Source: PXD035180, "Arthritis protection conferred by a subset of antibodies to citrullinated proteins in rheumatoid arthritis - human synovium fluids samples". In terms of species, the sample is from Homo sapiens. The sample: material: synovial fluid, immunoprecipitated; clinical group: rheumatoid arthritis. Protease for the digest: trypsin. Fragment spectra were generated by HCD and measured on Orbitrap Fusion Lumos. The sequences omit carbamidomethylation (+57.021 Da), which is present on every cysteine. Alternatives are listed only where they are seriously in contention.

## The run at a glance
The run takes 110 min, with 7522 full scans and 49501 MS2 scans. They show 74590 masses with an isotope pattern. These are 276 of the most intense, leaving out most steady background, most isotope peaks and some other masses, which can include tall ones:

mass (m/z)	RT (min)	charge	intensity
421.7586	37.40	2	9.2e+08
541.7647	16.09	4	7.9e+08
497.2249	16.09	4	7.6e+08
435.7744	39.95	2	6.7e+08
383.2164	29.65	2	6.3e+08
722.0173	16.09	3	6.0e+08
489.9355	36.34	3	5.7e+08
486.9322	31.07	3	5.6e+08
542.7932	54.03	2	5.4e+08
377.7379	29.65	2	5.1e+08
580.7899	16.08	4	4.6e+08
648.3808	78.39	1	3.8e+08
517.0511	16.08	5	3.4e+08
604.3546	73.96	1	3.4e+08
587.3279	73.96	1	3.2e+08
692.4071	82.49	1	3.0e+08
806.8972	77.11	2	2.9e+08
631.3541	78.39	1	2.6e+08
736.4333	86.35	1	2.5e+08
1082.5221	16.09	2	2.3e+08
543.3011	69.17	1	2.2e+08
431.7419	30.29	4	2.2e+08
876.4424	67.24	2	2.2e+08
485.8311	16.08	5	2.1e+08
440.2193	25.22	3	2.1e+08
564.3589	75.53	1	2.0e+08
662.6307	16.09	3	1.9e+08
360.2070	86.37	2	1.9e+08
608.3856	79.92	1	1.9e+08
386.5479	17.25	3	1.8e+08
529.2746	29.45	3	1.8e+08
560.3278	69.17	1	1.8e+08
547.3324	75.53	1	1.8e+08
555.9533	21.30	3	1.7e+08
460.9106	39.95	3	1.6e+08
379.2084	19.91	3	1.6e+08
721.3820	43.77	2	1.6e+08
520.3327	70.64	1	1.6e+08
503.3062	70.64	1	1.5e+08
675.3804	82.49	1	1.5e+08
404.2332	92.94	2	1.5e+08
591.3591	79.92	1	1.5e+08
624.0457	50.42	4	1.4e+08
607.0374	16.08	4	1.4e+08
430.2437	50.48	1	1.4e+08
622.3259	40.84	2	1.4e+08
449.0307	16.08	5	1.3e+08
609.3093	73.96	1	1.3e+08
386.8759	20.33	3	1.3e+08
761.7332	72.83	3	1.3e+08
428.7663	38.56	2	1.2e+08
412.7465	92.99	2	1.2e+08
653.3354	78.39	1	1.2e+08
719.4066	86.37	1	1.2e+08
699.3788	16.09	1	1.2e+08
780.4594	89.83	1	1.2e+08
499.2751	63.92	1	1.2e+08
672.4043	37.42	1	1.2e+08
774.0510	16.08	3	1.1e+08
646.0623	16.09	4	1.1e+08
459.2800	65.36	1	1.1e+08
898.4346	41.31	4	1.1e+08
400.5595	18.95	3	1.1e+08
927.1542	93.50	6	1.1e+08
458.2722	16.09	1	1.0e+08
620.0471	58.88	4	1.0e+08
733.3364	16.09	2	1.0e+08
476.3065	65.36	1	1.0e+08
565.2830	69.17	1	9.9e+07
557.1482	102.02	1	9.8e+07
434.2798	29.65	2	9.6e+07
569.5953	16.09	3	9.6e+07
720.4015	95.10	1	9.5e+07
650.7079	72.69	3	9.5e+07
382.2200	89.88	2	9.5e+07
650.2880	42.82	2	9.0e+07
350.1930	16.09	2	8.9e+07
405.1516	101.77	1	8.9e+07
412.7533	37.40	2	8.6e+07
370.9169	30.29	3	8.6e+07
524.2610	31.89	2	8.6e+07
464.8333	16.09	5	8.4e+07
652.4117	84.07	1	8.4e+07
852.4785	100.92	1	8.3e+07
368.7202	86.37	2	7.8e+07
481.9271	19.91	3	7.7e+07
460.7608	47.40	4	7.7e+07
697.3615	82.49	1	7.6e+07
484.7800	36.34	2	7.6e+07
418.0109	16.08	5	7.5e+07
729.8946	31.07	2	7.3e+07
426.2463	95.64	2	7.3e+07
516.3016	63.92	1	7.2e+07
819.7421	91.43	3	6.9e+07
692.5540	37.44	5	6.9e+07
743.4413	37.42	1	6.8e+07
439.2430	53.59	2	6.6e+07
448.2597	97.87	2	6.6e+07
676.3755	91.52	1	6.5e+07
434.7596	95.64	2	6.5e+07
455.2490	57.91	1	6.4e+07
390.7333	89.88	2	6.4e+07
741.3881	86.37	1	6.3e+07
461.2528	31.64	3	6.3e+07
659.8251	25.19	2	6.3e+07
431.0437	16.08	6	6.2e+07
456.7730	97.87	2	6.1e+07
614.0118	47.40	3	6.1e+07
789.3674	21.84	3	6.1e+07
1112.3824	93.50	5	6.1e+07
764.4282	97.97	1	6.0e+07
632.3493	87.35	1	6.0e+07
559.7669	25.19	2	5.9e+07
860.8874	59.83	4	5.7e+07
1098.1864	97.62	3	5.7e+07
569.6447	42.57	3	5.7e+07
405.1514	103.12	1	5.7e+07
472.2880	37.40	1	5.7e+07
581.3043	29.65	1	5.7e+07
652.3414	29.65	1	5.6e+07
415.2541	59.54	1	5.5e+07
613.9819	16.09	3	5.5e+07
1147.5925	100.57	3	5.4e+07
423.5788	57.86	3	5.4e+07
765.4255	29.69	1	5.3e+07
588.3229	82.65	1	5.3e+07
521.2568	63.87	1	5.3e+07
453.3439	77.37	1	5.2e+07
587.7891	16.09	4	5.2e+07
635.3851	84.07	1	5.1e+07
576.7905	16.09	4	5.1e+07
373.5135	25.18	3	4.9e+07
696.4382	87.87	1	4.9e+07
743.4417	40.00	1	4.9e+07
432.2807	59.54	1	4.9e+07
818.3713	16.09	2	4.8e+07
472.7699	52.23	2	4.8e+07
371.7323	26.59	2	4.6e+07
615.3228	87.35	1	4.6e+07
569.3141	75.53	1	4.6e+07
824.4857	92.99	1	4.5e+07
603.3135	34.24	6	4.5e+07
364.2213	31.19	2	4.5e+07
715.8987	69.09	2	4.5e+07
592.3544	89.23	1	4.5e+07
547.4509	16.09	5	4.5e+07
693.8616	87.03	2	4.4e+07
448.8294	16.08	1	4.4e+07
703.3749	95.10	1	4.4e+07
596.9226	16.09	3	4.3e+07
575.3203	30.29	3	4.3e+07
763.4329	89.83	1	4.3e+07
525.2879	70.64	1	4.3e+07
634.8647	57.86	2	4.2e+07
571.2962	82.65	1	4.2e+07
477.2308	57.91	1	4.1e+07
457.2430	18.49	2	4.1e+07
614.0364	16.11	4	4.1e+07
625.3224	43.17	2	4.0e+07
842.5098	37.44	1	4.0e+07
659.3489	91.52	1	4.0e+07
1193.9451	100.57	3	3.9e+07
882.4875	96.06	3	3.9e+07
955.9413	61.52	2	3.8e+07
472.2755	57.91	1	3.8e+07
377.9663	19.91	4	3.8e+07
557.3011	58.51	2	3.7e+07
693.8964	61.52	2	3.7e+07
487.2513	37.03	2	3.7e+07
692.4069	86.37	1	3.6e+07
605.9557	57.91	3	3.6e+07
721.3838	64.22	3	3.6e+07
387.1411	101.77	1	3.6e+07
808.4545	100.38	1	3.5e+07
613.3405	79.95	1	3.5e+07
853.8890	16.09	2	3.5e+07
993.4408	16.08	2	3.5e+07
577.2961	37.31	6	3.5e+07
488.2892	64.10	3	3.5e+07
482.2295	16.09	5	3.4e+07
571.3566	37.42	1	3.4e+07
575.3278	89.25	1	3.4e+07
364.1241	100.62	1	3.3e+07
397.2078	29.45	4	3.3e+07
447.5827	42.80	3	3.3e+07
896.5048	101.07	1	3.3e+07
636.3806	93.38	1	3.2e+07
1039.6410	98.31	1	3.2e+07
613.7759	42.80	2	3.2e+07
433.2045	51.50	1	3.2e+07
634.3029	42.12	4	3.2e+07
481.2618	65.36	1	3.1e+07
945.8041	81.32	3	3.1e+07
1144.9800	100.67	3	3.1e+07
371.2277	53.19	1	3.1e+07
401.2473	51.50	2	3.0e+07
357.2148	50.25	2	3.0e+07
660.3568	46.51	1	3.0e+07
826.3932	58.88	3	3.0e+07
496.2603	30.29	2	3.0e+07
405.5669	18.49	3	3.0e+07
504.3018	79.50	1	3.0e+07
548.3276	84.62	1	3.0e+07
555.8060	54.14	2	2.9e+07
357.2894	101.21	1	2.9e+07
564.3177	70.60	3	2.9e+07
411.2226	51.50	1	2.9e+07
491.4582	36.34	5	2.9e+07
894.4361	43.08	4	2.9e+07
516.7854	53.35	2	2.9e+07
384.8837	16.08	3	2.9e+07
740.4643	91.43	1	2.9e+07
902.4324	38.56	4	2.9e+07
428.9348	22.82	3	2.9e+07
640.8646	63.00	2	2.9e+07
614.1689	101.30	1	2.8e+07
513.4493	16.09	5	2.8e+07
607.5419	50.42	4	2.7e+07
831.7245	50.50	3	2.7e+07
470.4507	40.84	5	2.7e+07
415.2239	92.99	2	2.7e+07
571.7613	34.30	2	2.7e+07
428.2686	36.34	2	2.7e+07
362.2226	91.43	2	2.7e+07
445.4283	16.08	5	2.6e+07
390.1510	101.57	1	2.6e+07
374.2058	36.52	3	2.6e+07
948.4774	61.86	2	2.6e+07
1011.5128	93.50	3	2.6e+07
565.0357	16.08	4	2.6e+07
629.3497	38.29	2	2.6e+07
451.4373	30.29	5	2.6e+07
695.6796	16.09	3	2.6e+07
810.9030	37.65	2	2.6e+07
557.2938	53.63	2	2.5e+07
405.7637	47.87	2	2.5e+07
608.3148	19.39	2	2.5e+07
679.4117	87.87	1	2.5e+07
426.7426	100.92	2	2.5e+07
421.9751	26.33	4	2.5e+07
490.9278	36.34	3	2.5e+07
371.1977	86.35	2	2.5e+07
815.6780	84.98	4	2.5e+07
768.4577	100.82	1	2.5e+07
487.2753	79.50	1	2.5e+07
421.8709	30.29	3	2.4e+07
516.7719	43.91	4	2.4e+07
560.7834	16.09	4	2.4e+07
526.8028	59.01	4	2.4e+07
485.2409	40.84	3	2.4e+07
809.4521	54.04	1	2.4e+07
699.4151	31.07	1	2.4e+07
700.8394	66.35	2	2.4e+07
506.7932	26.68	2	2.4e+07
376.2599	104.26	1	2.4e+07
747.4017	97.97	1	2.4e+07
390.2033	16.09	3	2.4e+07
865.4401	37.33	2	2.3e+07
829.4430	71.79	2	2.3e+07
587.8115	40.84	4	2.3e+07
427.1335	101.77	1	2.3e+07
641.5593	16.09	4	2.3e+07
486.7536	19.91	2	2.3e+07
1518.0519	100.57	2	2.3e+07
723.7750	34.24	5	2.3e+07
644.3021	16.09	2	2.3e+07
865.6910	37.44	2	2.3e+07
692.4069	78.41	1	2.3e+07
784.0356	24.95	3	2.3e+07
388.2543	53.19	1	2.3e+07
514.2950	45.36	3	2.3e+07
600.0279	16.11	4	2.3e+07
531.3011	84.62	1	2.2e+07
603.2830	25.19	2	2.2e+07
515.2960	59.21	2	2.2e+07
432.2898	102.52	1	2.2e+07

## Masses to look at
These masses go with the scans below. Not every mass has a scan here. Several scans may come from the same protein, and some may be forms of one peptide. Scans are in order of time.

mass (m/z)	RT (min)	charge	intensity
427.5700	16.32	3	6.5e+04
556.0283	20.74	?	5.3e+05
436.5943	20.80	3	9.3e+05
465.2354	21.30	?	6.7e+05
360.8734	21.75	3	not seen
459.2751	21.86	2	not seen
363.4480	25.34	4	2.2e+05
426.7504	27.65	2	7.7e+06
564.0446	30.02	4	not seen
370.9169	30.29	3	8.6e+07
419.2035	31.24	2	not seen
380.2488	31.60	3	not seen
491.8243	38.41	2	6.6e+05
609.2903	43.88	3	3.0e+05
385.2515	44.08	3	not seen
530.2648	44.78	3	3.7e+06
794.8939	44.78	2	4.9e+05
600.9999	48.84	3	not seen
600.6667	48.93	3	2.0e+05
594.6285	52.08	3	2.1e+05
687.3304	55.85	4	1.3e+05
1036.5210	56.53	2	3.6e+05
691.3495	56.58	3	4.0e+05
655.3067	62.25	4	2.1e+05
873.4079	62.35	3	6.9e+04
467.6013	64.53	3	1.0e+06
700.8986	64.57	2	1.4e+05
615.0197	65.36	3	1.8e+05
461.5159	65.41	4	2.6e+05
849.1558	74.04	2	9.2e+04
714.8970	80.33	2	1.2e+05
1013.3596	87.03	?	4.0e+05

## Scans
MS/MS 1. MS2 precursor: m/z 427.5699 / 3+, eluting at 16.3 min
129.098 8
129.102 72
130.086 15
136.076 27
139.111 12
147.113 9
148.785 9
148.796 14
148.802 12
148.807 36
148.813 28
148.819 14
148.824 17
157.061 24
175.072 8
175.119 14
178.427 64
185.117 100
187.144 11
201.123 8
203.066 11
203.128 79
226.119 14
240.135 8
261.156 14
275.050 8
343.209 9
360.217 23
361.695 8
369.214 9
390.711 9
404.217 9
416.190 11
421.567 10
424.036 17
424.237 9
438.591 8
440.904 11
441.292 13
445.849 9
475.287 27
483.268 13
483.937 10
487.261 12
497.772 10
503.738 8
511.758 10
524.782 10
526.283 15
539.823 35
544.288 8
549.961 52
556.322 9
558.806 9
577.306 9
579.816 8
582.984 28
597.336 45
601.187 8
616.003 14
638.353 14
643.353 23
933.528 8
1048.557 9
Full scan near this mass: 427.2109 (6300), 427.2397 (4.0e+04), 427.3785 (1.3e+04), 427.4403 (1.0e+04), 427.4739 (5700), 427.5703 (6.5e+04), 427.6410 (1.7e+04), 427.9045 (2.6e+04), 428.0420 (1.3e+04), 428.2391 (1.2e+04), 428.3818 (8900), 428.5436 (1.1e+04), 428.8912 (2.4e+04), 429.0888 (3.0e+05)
What each peak is: 147.11 -> y1, 261.16 -> y2, 475.29 -> y4, 638.35 -> y5, 539.82 -> y9^2, 360.22 -> y9^3, 597.34 -> y10^2, 203.07 -> b2, 416.19 -> b4, 643.35 -> b6, 129.10 -> y1-H2O, 130.09 -> y1-NH3, 175.07 -> a2, 421.57 -> prec-H2O^3, 441.29 -> internal GRVK, 136.08 -> imm(Y)
Leading candidate: SDGRVKYTLNK (very strong)

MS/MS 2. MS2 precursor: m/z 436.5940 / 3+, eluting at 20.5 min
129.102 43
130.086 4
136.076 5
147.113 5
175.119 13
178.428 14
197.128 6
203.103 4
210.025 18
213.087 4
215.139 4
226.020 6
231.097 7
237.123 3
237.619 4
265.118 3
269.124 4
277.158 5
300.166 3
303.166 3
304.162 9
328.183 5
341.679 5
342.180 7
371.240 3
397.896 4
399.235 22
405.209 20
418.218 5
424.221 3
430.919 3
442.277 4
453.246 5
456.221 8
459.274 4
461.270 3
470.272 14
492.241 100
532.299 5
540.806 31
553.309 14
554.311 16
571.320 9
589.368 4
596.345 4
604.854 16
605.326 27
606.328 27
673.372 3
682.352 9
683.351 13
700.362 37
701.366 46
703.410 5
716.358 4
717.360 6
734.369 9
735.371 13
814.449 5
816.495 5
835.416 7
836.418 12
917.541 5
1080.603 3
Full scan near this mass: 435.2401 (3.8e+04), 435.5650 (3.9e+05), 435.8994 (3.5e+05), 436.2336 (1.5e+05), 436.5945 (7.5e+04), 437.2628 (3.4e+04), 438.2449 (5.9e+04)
What each peak is: 147.11 -> y1, 461.27 -> y4, 589.37 -> y5, 703.41 -> y6, 816.50 -> y7, 917.54 -> y8, 459.27 -> y8^2, 1080.60 -> y9, 540.81 -> y9^2, 604.85 -> y10^2, 129.10 -> y1-H2O, 130.09 -> y1-NH3, 596.35 -> y10-NH3^2, 430.92 -> prec-NH3^3, 136.08 -> imm(Y)
Leading candidate: VKYTLNKNSLK (strong)
Probable second peptide in the scan: KGNVATEISTER/3 at m/z 435.57, with 175.12 -> y1, 300.17 -> b3, 304.16 -> y2, 399.24 -> b4, 405.21 -> y3, 470.27 -> b5, 492.24 -> y4, 571.32 -> b6, 605.33 -> y5, 700.36 -> b7, 734.37 -> y6, 835.42 -> y7

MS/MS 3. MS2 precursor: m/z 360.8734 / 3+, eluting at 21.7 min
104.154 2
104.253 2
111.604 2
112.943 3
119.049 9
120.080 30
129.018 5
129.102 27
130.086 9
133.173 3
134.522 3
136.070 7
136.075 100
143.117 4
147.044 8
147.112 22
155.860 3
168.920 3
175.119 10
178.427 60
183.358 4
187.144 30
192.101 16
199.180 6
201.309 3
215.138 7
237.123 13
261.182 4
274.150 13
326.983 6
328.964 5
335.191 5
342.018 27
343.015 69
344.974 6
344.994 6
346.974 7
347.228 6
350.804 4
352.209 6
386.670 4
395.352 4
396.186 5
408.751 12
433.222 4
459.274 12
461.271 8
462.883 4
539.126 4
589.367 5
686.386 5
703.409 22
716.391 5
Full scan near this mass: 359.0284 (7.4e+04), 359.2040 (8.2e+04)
Compared with scan 2, this peptide measures about 227.16 Da lighter. Recurring here: scan 2's y1, y4, y5, y6 and y8^2.
What each peak is: 147.11 -> y1, 347.23 -> y3, 461.27 -> y4, 589.37 -> y5, 703.41 -> y6, 352.21 -> y6^2, 408.75 -> y7^2, 459.27 -> y8^2, 129.10 -> y1-H2O, 130.09 -> y1-NH3, 686.39 -> y6-NH3, 237.12 -> a2, 136.08 -> imm(Y)
Leading candidate: YTLNKNSLK (very strong)

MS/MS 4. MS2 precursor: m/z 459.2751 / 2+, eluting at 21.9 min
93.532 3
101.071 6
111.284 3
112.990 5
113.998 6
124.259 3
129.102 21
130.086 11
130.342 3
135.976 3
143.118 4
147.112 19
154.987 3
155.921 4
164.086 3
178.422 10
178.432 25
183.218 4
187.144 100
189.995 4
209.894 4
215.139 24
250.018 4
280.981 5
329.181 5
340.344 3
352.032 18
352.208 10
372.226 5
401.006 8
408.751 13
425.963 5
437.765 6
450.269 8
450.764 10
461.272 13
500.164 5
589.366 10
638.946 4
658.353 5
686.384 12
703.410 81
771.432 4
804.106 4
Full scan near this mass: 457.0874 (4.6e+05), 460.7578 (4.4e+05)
Against scan 3, this peptide measures about 163.06 Da lighter. Recurring here: scan 3's y1, y4, y5, y6, y6^2 and y7^2.
What each peak is: 147.11 -> y1, 461.27 -> y4, 589.37 -> y5, 703.41 -> y6, 352.21 -> y6^2, 408.75 -> y7^2, 215.14 -> b2, 329.18 -> b3, 658.35 -> b6, 771.43 -> b7, 129.10 -> y1-H2O, 130.09 -> y1-NH3, 686.38 -> y6-NH3, 187.14 -> a2, 450.27 -> prec-H2O^2, 450.76 -> prec-NH3^2
Leading candidate: TLNKNSLK (very strong)

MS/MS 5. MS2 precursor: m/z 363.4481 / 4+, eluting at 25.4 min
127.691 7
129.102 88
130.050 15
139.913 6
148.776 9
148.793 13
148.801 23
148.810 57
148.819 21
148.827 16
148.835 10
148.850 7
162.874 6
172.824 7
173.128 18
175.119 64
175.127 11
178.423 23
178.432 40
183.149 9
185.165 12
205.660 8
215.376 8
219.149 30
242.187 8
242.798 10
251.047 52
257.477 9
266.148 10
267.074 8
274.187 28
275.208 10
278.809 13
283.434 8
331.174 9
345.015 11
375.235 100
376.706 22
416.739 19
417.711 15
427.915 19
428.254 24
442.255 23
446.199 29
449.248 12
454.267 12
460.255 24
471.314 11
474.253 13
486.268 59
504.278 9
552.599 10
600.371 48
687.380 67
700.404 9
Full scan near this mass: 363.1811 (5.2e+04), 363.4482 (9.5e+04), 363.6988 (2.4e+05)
What each peak is: 175.12 -> y1, 274.19 -> y2, 375.24 -> y3, 504.28 -> y4, 331.17 -> b3, 446.20 -> b4, 687.38 -> b6, 417.71 -> b7^2, 278.81 -> b7^3, 474.25 -> b8^2, 486.27 -> y4-H2O, 700.40 -> y6-CH4SO
Leading candidate: SSRDLKM[+15.9949]LETVR (very strong)

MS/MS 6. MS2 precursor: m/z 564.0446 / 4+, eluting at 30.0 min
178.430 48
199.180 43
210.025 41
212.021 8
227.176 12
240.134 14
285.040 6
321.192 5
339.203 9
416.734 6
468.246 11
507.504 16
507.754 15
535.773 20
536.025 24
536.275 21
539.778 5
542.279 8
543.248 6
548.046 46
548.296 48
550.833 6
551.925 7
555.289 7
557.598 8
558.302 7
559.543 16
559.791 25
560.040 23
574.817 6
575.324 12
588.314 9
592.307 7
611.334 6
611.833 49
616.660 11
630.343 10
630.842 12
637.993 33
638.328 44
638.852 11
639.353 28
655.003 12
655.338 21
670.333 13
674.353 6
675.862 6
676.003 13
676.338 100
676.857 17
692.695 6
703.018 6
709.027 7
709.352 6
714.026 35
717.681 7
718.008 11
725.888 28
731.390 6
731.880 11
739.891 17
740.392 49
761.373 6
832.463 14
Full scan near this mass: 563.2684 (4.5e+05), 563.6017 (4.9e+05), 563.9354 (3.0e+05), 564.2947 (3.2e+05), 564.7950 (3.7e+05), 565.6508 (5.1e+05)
What each peak is: 539.78 -> y9^2, 592.31 -> y15^3, 637.99 -> y16^3, 676.34 -> y17^3, 507.50 -> y17^4, 714.03 -> y18^3, 535.77 -> y18^4, 227.18 -> b2, 240.13 -> b4^2, 588.31 -> b10^2, 655.00 -> b16^3, 703.02 -> b18^3, 199.18 -> a2, 548.05 -> prec-CH4SO^4, 559.54 -> prec-H2O^4, 559.79 -> prec-NH3^4, 507.75 -> y17^4 M+1, 536.03 -> y18^4 M+1, 536.28 -> y18^4 M+2, 548.30 -> prec-CH4SO^4 M+1, 560.04 -> prec-NH3^4 M+1, 638.33 -> y16^3 M+1, 655.34 -> b16^3 M+1
Leading candidate: LLDHRVPQTDM[+15.9949]TFRHVGSK (strong)

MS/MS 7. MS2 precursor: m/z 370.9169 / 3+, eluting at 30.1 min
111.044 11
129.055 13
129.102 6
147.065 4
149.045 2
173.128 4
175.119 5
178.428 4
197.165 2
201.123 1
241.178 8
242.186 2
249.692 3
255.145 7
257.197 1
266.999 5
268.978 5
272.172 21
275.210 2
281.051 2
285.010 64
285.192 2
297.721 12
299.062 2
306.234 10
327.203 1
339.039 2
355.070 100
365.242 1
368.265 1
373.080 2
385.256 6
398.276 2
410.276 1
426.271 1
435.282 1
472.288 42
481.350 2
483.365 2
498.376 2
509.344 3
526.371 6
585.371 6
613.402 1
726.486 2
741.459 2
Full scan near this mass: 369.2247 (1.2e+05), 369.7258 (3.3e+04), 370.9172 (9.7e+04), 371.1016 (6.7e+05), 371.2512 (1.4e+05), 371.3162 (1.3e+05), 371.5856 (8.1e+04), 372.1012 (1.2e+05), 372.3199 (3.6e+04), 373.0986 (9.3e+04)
What each peak is: 175.12 -> y1, 272.17 -> y2, 385.26 -> y3, 472.29 -> y4, 585.37 -> y5, 741.46 -> y7, 435.28 -> y8^2, 242.19 -> b2, 526.37 -> b5, 726.49 -> b7, 255.15 -> y2-NH3, 410.28 -> b4-NH3, 509.34 -> b5-NH3, 498.38 -> a5, 365.24 -> prec-NH3^3, 285.19 -> internal KGV, 398.28 -> internal IKGV
Leading candidate: KIKGVISIPR (very strong)

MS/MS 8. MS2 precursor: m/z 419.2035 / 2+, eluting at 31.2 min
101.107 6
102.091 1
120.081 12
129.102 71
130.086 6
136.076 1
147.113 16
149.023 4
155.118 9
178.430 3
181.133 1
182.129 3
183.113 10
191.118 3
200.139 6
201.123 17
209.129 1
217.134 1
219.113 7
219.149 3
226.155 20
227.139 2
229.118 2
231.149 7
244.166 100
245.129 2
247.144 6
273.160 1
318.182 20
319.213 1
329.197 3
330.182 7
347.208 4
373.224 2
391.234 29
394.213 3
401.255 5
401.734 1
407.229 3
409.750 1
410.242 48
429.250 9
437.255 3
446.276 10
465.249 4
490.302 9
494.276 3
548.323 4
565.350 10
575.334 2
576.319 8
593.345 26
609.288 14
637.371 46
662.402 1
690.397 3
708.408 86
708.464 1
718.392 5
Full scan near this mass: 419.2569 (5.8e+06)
What each peak is: 147.11 -> y1, 244.17 -> y2, 407.23 -> y3, 609.29 -> y5, 229.12 -> b2, 129.10 -> y1-H2O, 130.09 -> y1-NH3, 226.16 -> y2-H2O, 227.14 -> y2-NH3, 201.12 -> a2, 101.11 -> imm(K), 136.08 -> imm(Y)
Leading candidate: DLSDYPK (strong)

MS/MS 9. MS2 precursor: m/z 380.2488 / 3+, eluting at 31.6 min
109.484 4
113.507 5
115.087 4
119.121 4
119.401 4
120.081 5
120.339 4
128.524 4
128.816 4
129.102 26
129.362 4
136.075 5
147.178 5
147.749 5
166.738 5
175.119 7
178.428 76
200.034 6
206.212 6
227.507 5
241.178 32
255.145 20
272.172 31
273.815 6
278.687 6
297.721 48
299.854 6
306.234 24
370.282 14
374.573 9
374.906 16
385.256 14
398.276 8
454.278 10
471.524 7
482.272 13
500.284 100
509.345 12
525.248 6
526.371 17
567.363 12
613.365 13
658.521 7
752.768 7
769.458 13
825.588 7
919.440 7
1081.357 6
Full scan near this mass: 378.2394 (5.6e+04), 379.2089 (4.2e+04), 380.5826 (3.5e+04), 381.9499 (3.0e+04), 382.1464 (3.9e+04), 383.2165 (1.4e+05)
Relative to scan 7, this peptide measures about 28.00 Da heavier. Recurring here: scan 7's b5, y1, y2 and y3. Shifted by that mass: scan 7's y4 to 500.28, y5 to 613.37, y7 to 769.46.
What each peak is: 175.12 -> y1, 272.17 -> y2, 385.26 -> y3, 500.28 -> y4, 613.37 -> y5, 769.46 -> y7, 299.85 -> y8^3, 370.28 -> b3, 526.37 -> b5, 255.15 -> y2-NH3, 482.27 -> y4-H2O, 509.35 -> b5-NH3, 374.57 -> prec-NH3^3, 398.28 -> internal IKGV
Leading candidate: KIKGVIS[+27.9949]IPR (strong)

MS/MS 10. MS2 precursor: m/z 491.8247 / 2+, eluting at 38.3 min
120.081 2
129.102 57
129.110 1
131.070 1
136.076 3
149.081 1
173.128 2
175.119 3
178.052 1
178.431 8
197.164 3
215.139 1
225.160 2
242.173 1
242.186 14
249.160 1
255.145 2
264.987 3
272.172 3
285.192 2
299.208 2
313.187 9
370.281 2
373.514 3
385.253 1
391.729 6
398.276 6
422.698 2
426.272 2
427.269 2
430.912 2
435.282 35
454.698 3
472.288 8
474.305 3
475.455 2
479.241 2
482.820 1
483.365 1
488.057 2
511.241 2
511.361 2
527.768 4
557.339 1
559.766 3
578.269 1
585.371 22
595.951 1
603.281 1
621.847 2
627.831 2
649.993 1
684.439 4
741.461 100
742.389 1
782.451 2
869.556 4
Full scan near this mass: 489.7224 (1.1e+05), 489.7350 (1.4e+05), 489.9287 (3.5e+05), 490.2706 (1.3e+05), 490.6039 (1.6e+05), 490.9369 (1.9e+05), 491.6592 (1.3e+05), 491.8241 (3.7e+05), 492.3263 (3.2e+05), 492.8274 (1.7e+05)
Compared with scan 7, this peptide measures about 128.09 Da lighter. The peaks in common include scan 7's y1, y2, y3, y4, y5, y7 and y8^2. Shifted by that mass: scan 7's b5 to 398.28 (b4 here).
What each peak is: 175.12 -> y1, 272.17 -> y2, 385.25 -> y3, 472.29 -> y4, 585.37 -> y5, 684.44 -> y6, 741.46 -> y7, 869.56 -> y8, 435.28 -> y8^2, 242.19 -> b2, 299.21 -> b3, 398.28 -> b4, 511.36 -> b5, 255.15 -> y2-NH3, 426.27 -> y8-H2O^2, 225.16 -> b2-NH3, 370.28 -> a4, 483.37 -> a5, 482.82 -> prec-H2O^2, 285.19 -> internal KGV
Leading candidate: IKGVISIPR (very strong)

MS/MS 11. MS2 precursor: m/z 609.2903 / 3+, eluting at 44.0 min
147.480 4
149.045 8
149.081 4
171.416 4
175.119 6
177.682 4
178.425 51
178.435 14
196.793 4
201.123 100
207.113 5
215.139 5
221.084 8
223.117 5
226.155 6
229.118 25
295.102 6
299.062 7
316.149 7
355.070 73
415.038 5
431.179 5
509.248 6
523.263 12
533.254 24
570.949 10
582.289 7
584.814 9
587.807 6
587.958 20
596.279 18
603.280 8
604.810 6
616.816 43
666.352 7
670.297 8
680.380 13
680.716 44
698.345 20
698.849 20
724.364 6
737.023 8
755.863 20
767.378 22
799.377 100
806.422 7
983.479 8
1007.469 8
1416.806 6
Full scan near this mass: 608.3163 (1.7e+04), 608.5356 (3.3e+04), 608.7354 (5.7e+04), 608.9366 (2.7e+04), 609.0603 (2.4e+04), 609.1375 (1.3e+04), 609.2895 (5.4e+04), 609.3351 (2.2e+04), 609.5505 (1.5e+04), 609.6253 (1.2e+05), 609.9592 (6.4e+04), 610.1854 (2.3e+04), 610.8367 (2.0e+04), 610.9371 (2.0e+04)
What each peak is: 175.12 -> y1, 523.26 -> y4, 670.30 -> y5, 1007.47 -> y8, 616.82 -> y10^2, 698.35 -> y11^2, 755.86 -> y12^2, 799.38 -> y13^2, 533.25 -> y13^3, 570.95 -> y14^3, 229.12 -> b2, 316.15 -> b3, 431.18 -> b4, 584.81 -> y10-CH4SO^2, 767.38 -> y13-CH4SO^2, 201.12 -> a2, 587.96 -> prec-CH4SO^3, 603.28 -> prec-H2O^3, 226.16 -> internal PK, 698.85 -> y11^2 M+1
Leading candidate: DLSDYPKSLHM[+15.9949]YANR (very strong)

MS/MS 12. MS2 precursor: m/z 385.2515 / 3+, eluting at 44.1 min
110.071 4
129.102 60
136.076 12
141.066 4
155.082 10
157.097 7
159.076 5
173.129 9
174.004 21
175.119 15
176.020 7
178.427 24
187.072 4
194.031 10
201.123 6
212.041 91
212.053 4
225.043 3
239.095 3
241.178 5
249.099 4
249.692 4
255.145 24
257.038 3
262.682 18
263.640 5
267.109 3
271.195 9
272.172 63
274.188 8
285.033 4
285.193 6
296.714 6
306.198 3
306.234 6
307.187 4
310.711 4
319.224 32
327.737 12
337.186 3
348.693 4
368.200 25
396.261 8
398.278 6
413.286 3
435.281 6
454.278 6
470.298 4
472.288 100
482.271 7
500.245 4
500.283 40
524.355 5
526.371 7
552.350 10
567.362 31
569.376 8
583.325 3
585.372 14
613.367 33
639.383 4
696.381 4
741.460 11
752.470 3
What each peak is: 175.12 -> y1, 272.17 -> y2, 472.29 -> y4, 585.37 -> y5, 741.46 -> y7, 435.28 -> y8^2, 285.19 -> b2, 413.29 -> b3, 569.38 -> b5, 255.15 -> y2-NH3, 454.28 -> y4-H2O, 567.36 -> y5-H2O, 396.26 -> b3-NH3, 552.35 -> b5-NH3, 752.47 -> b7-NH3, 398.28 -> internal IKGV
Leading candidate: [+43.0058]-KIKGVISIPR (weak)

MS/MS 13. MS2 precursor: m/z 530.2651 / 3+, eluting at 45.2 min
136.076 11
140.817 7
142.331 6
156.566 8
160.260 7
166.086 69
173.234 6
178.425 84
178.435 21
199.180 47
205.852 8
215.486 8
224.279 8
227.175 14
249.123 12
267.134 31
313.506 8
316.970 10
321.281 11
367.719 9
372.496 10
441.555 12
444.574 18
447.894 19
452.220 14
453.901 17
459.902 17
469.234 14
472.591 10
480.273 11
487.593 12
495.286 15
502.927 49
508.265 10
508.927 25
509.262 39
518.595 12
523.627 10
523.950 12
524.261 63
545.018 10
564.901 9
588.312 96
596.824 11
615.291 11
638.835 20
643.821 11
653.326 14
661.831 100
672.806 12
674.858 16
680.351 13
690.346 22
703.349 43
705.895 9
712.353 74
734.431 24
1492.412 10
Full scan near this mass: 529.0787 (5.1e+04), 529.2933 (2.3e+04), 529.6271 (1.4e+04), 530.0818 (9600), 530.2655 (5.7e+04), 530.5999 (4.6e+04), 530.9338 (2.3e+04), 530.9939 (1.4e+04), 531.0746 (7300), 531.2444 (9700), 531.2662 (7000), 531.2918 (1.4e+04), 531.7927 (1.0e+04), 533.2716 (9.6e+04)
What each peak is: 166.09 -> y1, 267.13 -> y2, 227.18 -> b2, 734.43 -> b6, 367.72 -> b6^2, 480.27 -> b8^2, 588.31 -> b10^2, 661.83 -> b11^2, 712.35 -> b12^2, 249.12 -> y2-H2O, 615.29 -> y10-H2O^2, 672.81 -> y11-H2O^2, 703.35 -> b12-H2O^2, 199.18 -> a2, 524.26 -> prec-H2O^3, 508.27 -> internal DHRV
Leading candidate: LLDHRVPQTDM[+15.9949]TF (very strong)

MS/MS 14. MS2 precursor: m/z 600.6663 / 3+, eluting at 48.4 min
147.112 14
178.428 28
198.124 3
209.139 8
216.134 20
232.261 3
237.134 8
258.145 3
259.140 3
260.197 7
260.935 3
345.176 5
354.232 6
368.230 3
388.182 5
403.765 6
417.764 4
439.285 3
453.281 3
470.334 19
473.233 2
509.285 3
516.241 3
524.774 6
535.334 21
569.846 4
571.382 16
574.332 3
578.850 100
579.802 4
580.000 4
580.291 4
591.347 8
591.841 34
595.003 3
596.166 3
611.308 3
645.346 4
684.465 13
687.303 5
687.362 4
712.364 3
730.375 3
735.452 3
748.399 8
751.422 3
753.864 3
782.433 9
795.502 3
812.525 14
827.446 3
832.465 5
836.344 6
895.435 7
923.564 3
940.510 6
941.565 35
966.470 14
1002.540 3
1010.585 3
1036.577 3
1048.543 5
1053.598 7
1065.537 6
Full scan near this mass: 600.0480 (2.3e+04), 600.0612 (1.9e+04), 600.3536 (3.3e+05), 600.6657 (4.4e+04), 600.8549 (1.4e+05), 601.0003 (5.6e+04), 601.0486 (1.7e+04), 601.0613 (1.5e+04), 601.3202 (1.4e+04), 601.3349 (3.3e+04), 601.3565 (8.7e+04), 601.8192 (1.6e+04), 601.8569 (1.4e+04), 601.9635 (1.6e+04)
What each peak is: 147.11 -> y1, 574.33 -> y4, 748.40 -> y6, 895.44 -> y7, 966.47 -> y8, 1065.54 -> y9, 782.43 -> y14^2, 237.13 -> b2, 509.29 -> b5, 735.45 -> b7, 368.23 -> b7^2, 417.76 -> b8^2, 453.28 -> b9^2, 827.45 -> b15^2, 258.15 -> y2-NH3, 209.14 -> a2
Leading candidate: HVGSKLIVAM[+15.9949]SSWLQK (very strong)

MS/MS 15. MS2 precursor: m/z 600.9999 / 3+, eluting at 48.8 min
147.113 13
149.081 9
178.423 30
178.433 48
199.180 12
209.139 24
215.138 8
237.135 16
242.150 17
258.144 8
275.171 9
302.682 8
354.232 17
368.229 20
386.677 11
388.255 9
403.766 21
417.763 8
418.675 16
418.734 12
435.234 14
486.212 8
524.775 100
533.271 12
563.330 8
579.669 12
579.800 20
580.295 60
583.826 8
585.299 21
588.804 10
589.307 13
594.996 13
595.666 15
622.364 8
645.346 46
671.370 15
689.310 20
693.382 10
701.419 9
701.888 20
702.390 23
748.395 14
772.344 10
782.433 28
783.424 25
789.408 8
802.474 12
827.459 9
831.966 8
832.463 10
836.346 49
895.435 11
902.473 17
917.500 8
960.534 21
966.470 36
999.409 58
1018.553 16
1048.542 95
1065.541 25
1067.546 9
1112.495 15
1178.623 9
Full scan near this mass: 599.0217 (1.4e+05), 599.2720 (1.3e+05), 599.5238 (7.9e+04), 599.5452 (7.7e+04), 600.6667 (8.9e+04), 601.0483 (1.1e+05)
What each peak is: 147.11 -> y1, 275.17 -> y2, 388.26 -> y3, 748.40 -> y6, 895.44 -> y7, 966.47 -> y8, 1065.54 -> y9, 533.27 -> y9^2, 1178.62 -> y10, 782.43 -> y14^2, 831.97 -> y15^2, 237.14 -> b2, 622.36 -> b6, 368.23 -> b7^2, 417.76 -> b8^2, 258.14 -> y2-NH3, 902.47 -> y8-CH4SO, 701.89 -> y12-NH3^2, 302.68 -> b6-H2O^2, 209.14 -> a2, 595.00 -> prec-NH3^3, 702.39 -> y12-NH3^2 M+1, 832.46 -> y15^2 M+1
Leading candidate: HVGSKLIVAM[+15.9949]SSWLQK via the M+1 peak (very strong)

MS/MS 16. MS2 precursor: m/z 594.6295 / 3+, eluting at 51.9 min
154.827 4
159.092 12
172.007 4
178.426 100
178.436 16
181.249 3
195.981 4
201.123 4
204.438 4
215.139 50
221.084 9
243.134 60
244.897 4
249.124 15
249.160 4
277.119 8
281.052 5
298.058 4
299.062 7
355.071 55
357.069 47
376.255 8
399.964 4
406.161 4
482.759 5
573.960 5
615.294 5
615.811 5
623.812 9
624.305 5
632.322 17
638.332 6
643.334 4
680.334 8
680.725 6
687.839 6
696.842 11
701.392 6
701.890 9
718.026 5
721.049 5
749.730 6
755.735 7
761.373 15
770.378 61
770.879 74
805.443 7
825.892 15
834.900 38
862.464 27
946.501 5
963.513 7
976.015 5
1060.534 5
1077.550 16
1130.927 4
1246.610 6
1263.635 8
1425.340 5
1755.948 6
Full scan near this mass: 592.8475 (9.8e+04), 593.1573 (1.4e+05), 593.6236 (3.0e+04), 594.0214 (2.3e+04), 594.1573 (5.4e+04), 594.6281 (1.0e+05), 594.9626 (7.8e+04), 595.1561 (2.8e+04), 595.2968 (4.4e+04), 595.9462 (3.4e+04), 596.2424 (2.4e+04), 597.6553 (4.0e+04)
What each peak is: 376.26 -> y3, 805.44 -> y7, 862.46 -> y8, 963.51 -> y9, 1077.55 -> y10, 1263.64 -> y11, 632.32 -> y11^2, 696.84 -> y12^2, 770.38 -> y13^2, 834.90 -> y14^2, 243.13 -> b2, 1060.53 -> y10-NH3, 1246.61 -> y11-NH3, 623.81 -> y11-NH3^2, 687.84 -> y12-H2O^2, 761.37 -> y13-H2O^2, 825.89 -> y14-H2O^2, 215.14 -> a2, 249.12 -> internal EF-CO, 277.12 -> internal EF, 406.16 -> internal EFE, 159.09 -> imm(W), 770.88 -> y13^2 M+1
Leading candidate: IEFEWNTGTNVDTKK (very strong)

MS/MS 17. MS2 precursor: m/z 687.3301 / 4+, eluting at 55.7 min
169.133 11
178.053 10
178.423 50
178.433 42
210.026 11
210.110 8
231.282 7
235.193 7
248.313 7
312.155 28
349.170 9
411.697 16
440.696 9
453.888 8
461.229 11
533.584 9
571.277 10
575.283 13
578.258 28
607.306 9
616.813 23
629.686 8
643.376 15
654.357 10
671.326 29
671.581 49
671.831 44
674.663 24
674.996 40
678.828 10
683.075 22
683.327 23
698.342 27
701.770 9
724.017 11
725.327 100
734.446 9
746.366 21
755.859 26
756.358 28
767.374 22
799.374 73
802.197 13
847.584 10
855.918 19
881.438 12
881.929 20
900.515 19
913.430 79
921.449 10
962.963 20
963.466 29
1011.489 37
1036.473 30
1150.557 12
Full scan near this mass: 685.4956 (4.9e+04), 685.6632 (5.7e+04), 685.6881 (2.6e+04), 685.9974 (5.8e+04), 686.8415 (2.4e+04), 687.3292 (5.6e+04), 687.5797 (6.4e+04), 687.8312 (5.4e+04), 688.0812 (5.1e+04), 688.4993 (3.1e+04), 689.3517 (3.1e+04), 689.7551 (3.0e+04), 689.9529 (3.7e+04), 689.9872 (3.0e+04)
Compared with scan 11, this peptide measures about 920.44 Da heavier. Recurring here: scan 11's y10^2, y11^2, y12^2 and y13^2.
What each peak is: 616.81 -> y10^2, 698.34 -> y11^2, 755.86 -> y12^2, 799.37 -> y13^2, 855.92 -> y14^2, 913.43 -> y15^2, 962.96 -> y16^2, 1011.49 -> y17^2, 674.66 -> y17^3, 578.26 -> b5, 725.33 -> b6, 411.70 -> b7^2, 921.45 -> b8, 461.23 -> b8^2, 1036.47 -> b9, 575.28 -> b10^2, 767.37 -> y13-CH4SO^2, 671.33 -> prec-CH4SO^4, 683.08 -> prec-NH3^4, 312.16 -> internal PVD, 671.58 -> prec-CH4SO^4 M+1, 671.83 -> prec-CH4SO^4 M+2, 675.00 -> y17^3 M+1, 683.33 -> prec-NH3^4 M+1, 756.36 -> y12^2 M+1, 963.47 -> y16^2 M+1
Leading candidate: KM[+15.9949]TSNFPVDLSDYPKSLHM[+15.9949]YANR (strong)

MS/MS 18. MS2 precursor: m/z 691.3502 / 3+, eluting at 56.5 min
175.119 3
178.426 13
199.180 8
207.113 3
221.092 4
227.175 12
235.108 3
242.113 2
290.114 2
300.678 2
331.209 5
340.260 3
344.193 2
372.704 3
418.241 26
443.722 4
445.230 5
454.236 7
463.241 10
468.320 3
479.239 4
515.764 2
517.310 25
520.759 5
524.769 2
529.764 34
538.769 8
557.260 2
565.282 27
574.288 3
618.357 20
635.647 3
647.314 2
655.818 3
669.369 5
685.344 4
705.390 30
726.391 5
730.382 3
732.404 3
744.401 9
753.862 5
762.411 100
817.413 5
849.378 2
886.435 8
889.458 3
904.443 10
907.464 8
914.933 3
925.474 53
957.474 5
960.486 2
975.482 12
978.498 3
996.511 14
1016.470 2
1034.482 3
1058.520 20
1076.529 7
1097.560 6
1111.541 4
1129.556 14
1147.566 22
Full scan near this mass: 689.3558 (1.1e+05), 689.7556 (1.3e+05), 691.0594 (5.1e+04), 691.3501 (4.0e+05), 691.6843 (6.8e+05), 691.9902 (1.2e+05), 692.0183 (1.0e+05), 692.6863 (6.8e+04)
What each peak is: 175.12 -> y1, 331.21 -> y2, 418.24 -> y3, 517.31 -> y4, 618.36 -> y5, 705.39 -> y6, 762.41 -> y7, 925.47 -> y8, 463.24 -> y8^2, 996.51 -> y9, 1097.56 -> y10, 227.18 -> b2, 340.26 -> b3, 468.32 -> b4, 730.38 -> b6, 817.41 -> b7, 904.44 -> b8, 975.48 -> b9, 1076.53 -> b10, 1147.57 -> b11, 300.68 -> y5-H2O^2, 344.19 -> y6-H2O^2, 744.40 -> y7-H2O, 372.70 -> y7-H2O^2, 907.46 -> y8-H2O, 454.24 -> y8-H2O^2, 978.50 -> y9-H2O, 886.44 -> b8-H2O, 957.47 -> b9-H2O, 1058.52 -> b10-H2O, 1129.56 -> b11-H2O, 199.18 -> a2, 685.34 -> prec-H2O^3, 207.11 -> internal AY-CO, 221.09 -> internal YG, 235.11 -> internal AY
Leading candidate: LLLQM[+15.9949]DSSATAYGSTVSK[+27.9949]R (strong)

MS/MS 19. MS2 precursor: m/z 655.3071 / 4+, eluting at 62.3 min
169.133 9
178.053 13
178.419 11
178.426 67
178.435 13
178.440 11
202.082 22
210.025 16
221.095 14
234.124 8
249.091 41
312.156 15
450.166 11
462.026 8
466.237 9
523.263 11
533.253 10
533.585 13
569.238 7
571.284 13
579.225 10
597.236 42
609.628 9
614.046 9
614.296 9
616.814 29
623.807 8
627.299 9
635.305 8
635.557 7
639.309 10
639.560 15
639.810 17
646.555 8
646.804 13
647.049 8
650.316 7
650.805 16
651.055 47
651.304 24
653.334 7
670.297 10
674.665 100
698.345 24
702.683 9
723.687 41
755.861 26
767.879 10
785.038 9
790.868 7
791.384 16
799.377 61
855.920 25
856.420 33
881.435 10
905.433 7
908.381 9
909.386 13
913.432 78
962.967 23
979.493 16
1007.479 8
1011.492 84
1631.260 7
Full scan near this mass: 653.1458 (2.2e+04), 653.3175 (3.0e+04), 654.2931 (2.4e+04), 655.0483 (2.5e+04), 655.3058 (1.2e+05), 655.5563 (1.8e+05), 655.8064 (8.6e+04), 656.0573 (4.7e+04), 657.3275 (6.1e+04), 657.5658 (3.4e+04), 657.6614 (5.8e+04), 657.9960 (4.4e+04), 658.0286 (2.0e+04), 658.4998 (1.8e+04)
Relative to scan 17, this peptide measures about 128.09 Da lighter. Shared peaks include scan 17's y11^2, y12^2, y13^2, y14^2, y15^2, y16^2, y17^2 and y17^3. Moved by the same mass: scan 17's b5 to 450.17 (b4 here), b6 to 597.24 (b5 here), b9 to 908.38 (b8 here).
What each peak is: 523.26 -> y4, 670.30 -> y5, 1007.48 -> y8, 616.81 -> y10^2, 698.35 -> y11^2, 755.86 -> y12^2, 799.38 -> y13^2, 533.25 -> y13^3, 855.92 -> y14^2, 913.43 -> y15^2, 962.97 -> y16^2, 1011.49 -> y17^2, 674.67 -> y17^3, 723.69 -> y18^3, 249.09 -> b2, 450.17 -> b4, 597.24 -> b5, 908.38 -> b8, 650.32 -> b17^3, 790.87 -> y13-NH3^2, 881.44 -> y15-CH4SO^2, 979.49 -> y17-CH4SO^2, 579.23 -> b5-H2O, 221.10 -> a2, 569.24 -> a5, 639.31 -> prec-CH4SO^4, 650.81 -> prec-H2O^4, 651.06 -> prec-NH3^4, 202.08 -> internal SN, 312.16 -> internal PVD, 627.30 -> internal PVDLSD, 533.59 -> y13^3 M+1, 639.56 -> prec-CH4SO^4 M+1, 639.81 -> prec-CH4SO^4 M+2, 651.30 -> prec-NH3^4 M+1, 856.42 -> y14^2 M+1
Leading candidate: M[+15.9949]TSNFPVDLSDYPKSLHM[+15.9949]YANR (very strong)

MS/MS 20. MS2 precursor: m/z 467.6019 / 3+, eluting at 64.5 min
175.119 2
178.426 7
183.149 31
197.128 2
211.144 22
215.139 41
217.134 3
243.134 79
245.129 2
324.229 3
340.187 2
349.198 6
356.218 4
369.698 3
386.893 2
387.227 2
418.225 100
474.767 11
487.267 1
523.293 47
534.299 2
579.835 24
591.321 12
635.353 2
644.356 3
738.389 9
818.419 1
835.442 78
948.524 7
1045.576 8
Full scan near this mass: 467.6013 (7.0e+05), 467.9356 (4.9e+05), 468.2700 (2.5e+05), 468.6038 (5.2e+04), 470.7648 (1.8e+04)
What each peak is: 175.12 -> y1, 534.30 -> y5, 591.32 -> y6, 738.39 -> y7, 369.70 -> y7^2, 835.44 -> y8, 418.23 -> y8^2, 948.52 -> y9, 474.77 -> y9^2, 1045.58 -> y10, 523.29 -> y10^2, 349.20 -> y10^3, 579.84 -> y11^2, 386.89 -> y11^3, 644.36 -> y12^2, 243.13 -> b2, 356.22 -> b3, 818.42 -> y8-NH3, 635.35 -> y12-H2O^2, 215.14 -> a2, 183.15 -> internal IP-CO, 211.14 -> internal IP, 217.13 -> internal PF-CO, 245.13 -> internal PF, 324.23 -> internal IPL, 340.19 -> internal EIP, 487.27 -> internal PFGGK, 387.23 -> y11^3 M+1
Leading candidate: IEIPLPFGGKSSR (very strong)

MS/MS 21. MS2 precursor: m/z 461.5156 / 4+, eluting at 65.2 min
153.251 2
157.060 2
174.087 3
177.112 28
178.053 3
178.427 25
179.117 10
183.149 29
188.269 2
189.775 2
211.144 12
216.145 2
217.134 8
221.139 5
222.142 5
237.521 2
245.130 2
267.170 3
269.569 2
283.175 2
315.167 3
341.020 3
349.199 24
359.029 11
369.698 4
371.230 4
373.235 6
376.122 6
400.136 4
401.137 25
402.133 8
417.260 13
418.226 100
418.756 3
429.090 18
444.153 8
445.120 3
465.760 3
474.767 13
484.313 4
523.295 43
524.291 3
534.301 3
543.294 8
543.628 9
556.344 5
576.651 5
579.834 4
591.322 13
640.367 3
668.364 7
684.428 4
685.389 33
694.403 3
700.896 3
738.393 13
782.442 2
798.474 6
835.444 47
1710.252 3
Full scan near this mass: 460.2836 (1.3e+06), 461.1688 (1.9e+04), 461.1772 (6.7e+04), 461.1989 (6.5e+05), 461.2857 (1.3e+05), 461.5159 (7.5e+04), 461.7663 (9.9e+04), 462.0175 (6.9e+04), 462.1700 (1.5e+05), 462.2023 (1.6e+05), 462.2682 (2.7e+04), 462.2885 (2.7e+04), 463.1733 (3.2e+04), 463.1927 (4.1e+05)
Against scan 20, the neutral mass is about 442.25 Da heavier. Shared peaks include that scan's y7, y7^2, y8, y8^2, y9^2, y10^2, y10^3 and y11^2. Shifted by that mass: scan 20's b2 to 685.39 (b6 here), b3 to 798.47 (b7 here).
What each peak is: 534.30 -> y5, 591.32 -> y6, 738.39 -> y7, 369.70 -> y7^2, 835.44 -> y8, 418.23 -> y8^2, 474.77 -> y9^2, 523.30 -> y10^2, 349.20 -> y10^3, 579.83 -> y11^2, 700.90 -> y13^2, 315.17 -> b3, 556.34 -> b5, 685.39 -> b6, 798.47 -> b7, 465.76 -> y9-H2O^2, 668.36 -> b6-NH3, 174.09 -> a2, 183.15 -> internal IP-CO, 211.14 -> internal IP, 217.13 -> internal PF-CO, 245.13 -> internal PF, 371.23 -> internal KIE, 484.31 -> internal LKIE
Leading candidate: NSLKIEIPLPFGGKSSR (very strong)

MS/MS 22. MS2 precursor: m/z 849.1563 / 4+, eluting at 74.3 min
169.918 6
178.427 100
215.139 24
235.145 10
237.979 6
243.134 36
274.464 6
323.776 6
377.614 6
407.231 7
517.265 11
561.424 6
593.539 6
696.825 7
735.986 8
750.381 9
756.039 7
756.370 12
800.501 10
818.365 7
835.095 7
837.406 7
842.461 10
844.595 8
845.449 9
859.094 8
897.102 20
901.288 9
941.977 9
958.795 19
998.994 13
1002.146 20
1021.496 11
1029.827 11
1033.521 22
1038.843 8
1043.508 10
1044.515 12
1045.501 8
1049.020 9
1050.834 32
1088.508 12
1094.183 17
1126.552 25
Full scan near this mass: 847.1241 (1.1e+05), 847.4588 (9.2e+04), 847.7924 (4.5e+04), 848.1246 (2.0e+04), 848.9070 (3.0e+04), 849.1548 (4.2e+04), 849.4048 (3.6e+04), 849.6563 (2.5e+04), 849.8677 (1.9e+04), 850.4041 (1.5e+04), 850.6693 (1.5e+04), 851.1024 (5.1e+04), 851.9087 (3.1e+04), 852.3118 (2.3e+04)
What each peak is: 407.23 -> y3, 837.41 -> y7, 1033.52 -> y9, 517.27 -> y9^2, 1043.51 -> y18^2, 958.80 -> y25^3, 1050.83 -> y27^3, 243.13 -> b2, 215.14 -> a2
Leading candidate: IEFEW[+15.9949]NTGTNVDTKKMTSNFPVDLSDYPK via the M+1 peak (very weak); IEFEWNTGTNVDTKKM[+15.9949]TSNFPVDLSDYPK via the M+1 peak (very weak)
Localization is not certain.

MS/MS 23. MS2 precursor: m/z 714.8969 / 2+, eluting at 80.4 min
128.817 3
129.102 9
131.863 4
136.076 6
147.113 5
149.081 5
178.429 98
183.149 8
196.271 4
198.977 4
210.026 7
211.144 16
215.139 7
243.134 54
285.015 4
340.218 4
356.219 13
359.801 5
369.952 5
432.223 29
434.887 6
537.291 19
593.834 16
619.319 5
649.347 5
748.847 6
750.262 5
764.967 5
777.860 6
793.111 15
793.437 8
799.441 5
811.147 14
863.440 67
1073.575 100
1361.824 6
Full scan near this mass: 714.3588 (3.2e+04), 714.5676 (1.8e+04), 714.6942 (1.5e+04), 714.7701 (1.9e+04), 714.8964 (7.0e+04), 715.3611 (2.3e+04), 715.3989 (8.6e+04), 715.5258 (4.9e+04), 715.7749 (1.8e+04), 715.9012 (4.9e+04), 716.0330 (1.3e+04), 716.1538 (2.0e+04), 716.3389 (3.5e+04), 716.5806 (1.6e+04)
What each peak is: 619.32 -> y6, 863.44 -> y8, 432.22 -> y8^2, 1073.58 -> y10, 537.29 -> y10^2, 593.83 -> y11^2, 243.13 -> b2, 356.22 -> b3, 649.35 -> y12-H2O^2, 215.14 -> a2, 183.15 -> internal IP-CO, 211.14 -> internal IP
Leading candidate: IEIPLPFGGKSS[+27.9949]R (very weak); IEIPLPFGGKS[+27.9949]SR (very weak)
Localization is not certain.

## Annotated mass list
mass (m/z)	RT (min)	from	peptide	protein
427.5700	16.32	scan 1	SDGRVKYTLNK	APOB
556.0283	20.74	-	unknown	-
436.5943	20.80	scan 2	VKYTLNKNSLK	APOB
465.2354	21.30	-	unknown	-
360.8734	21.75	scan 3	YTLNKNSLK	APOB
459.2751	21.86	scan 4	TLNKNSLK	APOB
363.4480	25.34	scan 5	SSRDLKM[+15.9949]LETVR	APOB
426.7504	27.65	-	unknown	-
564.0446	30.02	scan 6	LLDHRVPQTDM[+15.9949]TFRHVGSK	APOB
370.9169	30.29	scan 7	KIKGVISIPR	APOB
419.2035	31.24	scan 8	DLSDYPK	APOB (or a close relative)
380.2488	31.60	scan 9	KIKGVIS[+27.9949]IPR	APOB
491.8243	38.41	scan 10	IKGVISIPR	APOB
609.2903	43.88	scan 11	DLSDYPKSLHM[+15.9949]YANR	APOB
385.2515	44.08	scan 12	[+43.0058]-KIKGVISIPR (only a guess)	APOB, if the peptide is right
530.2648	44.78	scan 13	LLDHRVPQTDM[+15.9949]TF	APOB
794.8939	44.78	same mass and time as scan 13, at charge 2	LLDHRVPQTDM[+15.9949]TF	APOB
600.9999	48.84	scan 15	HVGSKLIVAM[+15.9949]SSWLQK via the M+1 peak	APOB
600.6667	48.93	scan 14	HVGSKLIVAM[+15.9949]SSWLQK	APOB
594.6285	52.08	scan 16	IEFEWNTGTNVDTKK	APOB
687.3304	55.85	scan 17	KM[+15.9949]TSNFPVDLSDYPKSLHM[+15.9949]YANR	APOB
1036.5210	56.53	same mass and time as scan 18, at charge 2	LLLQM[+15.9949]DSSATAYGSTVSK[+27.9949]R	APOB
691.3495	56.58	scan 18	LLLQM[+15.9949]DSSATAYGSTVSK[+27.9949]R	APOB
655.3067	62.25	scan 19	M[+15.9949]TSNFPVDLSDYPKSLHM[+15.9949]YANR	APOB
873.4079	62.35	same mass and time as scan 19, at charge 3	M[+15.9949]TSNFPVDLSDYPKSLHM[+15.9949]YANR	APOB
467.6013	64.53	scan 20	IEIPLPFGGKSSR	APOB
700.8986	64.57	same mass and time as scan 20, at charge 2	IEIPLPFGGKSSR	APOB
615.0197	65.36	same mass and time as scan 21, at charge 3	NSLKIEIPLPFGGKSSR	APOB
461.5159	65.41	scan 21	NSLKIEIPLPFGGKSSR	APOB
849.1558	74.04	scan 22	IEFEW[+15.9949]NTGTNVDTKKMTSNFPVDLSDYPK via the M+1 peak (only a guess)	APOB, if the peptide is right
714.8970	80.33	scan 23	IEIPLPFGGKSS[+27.9949]R (only a guess)	APOB, if the peptide is right
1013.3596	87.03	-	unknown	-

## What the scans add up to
- Scans 1, 2, 3, 4, 5, 6, 7, 8, 9, 10, 11, 13, 14, 15, 16, 17, 18, 19, 20 and 21: 18 peptides of Apolipoprotein B-100 (APOB, P04114). These scans cover residues 1119-1128, 1146-1164, 1174-1240 and 1281-1317 of its 4563 residues. 1 of the peptides could also come from a close relative. Scans 12, 22 and 23 may belong here too.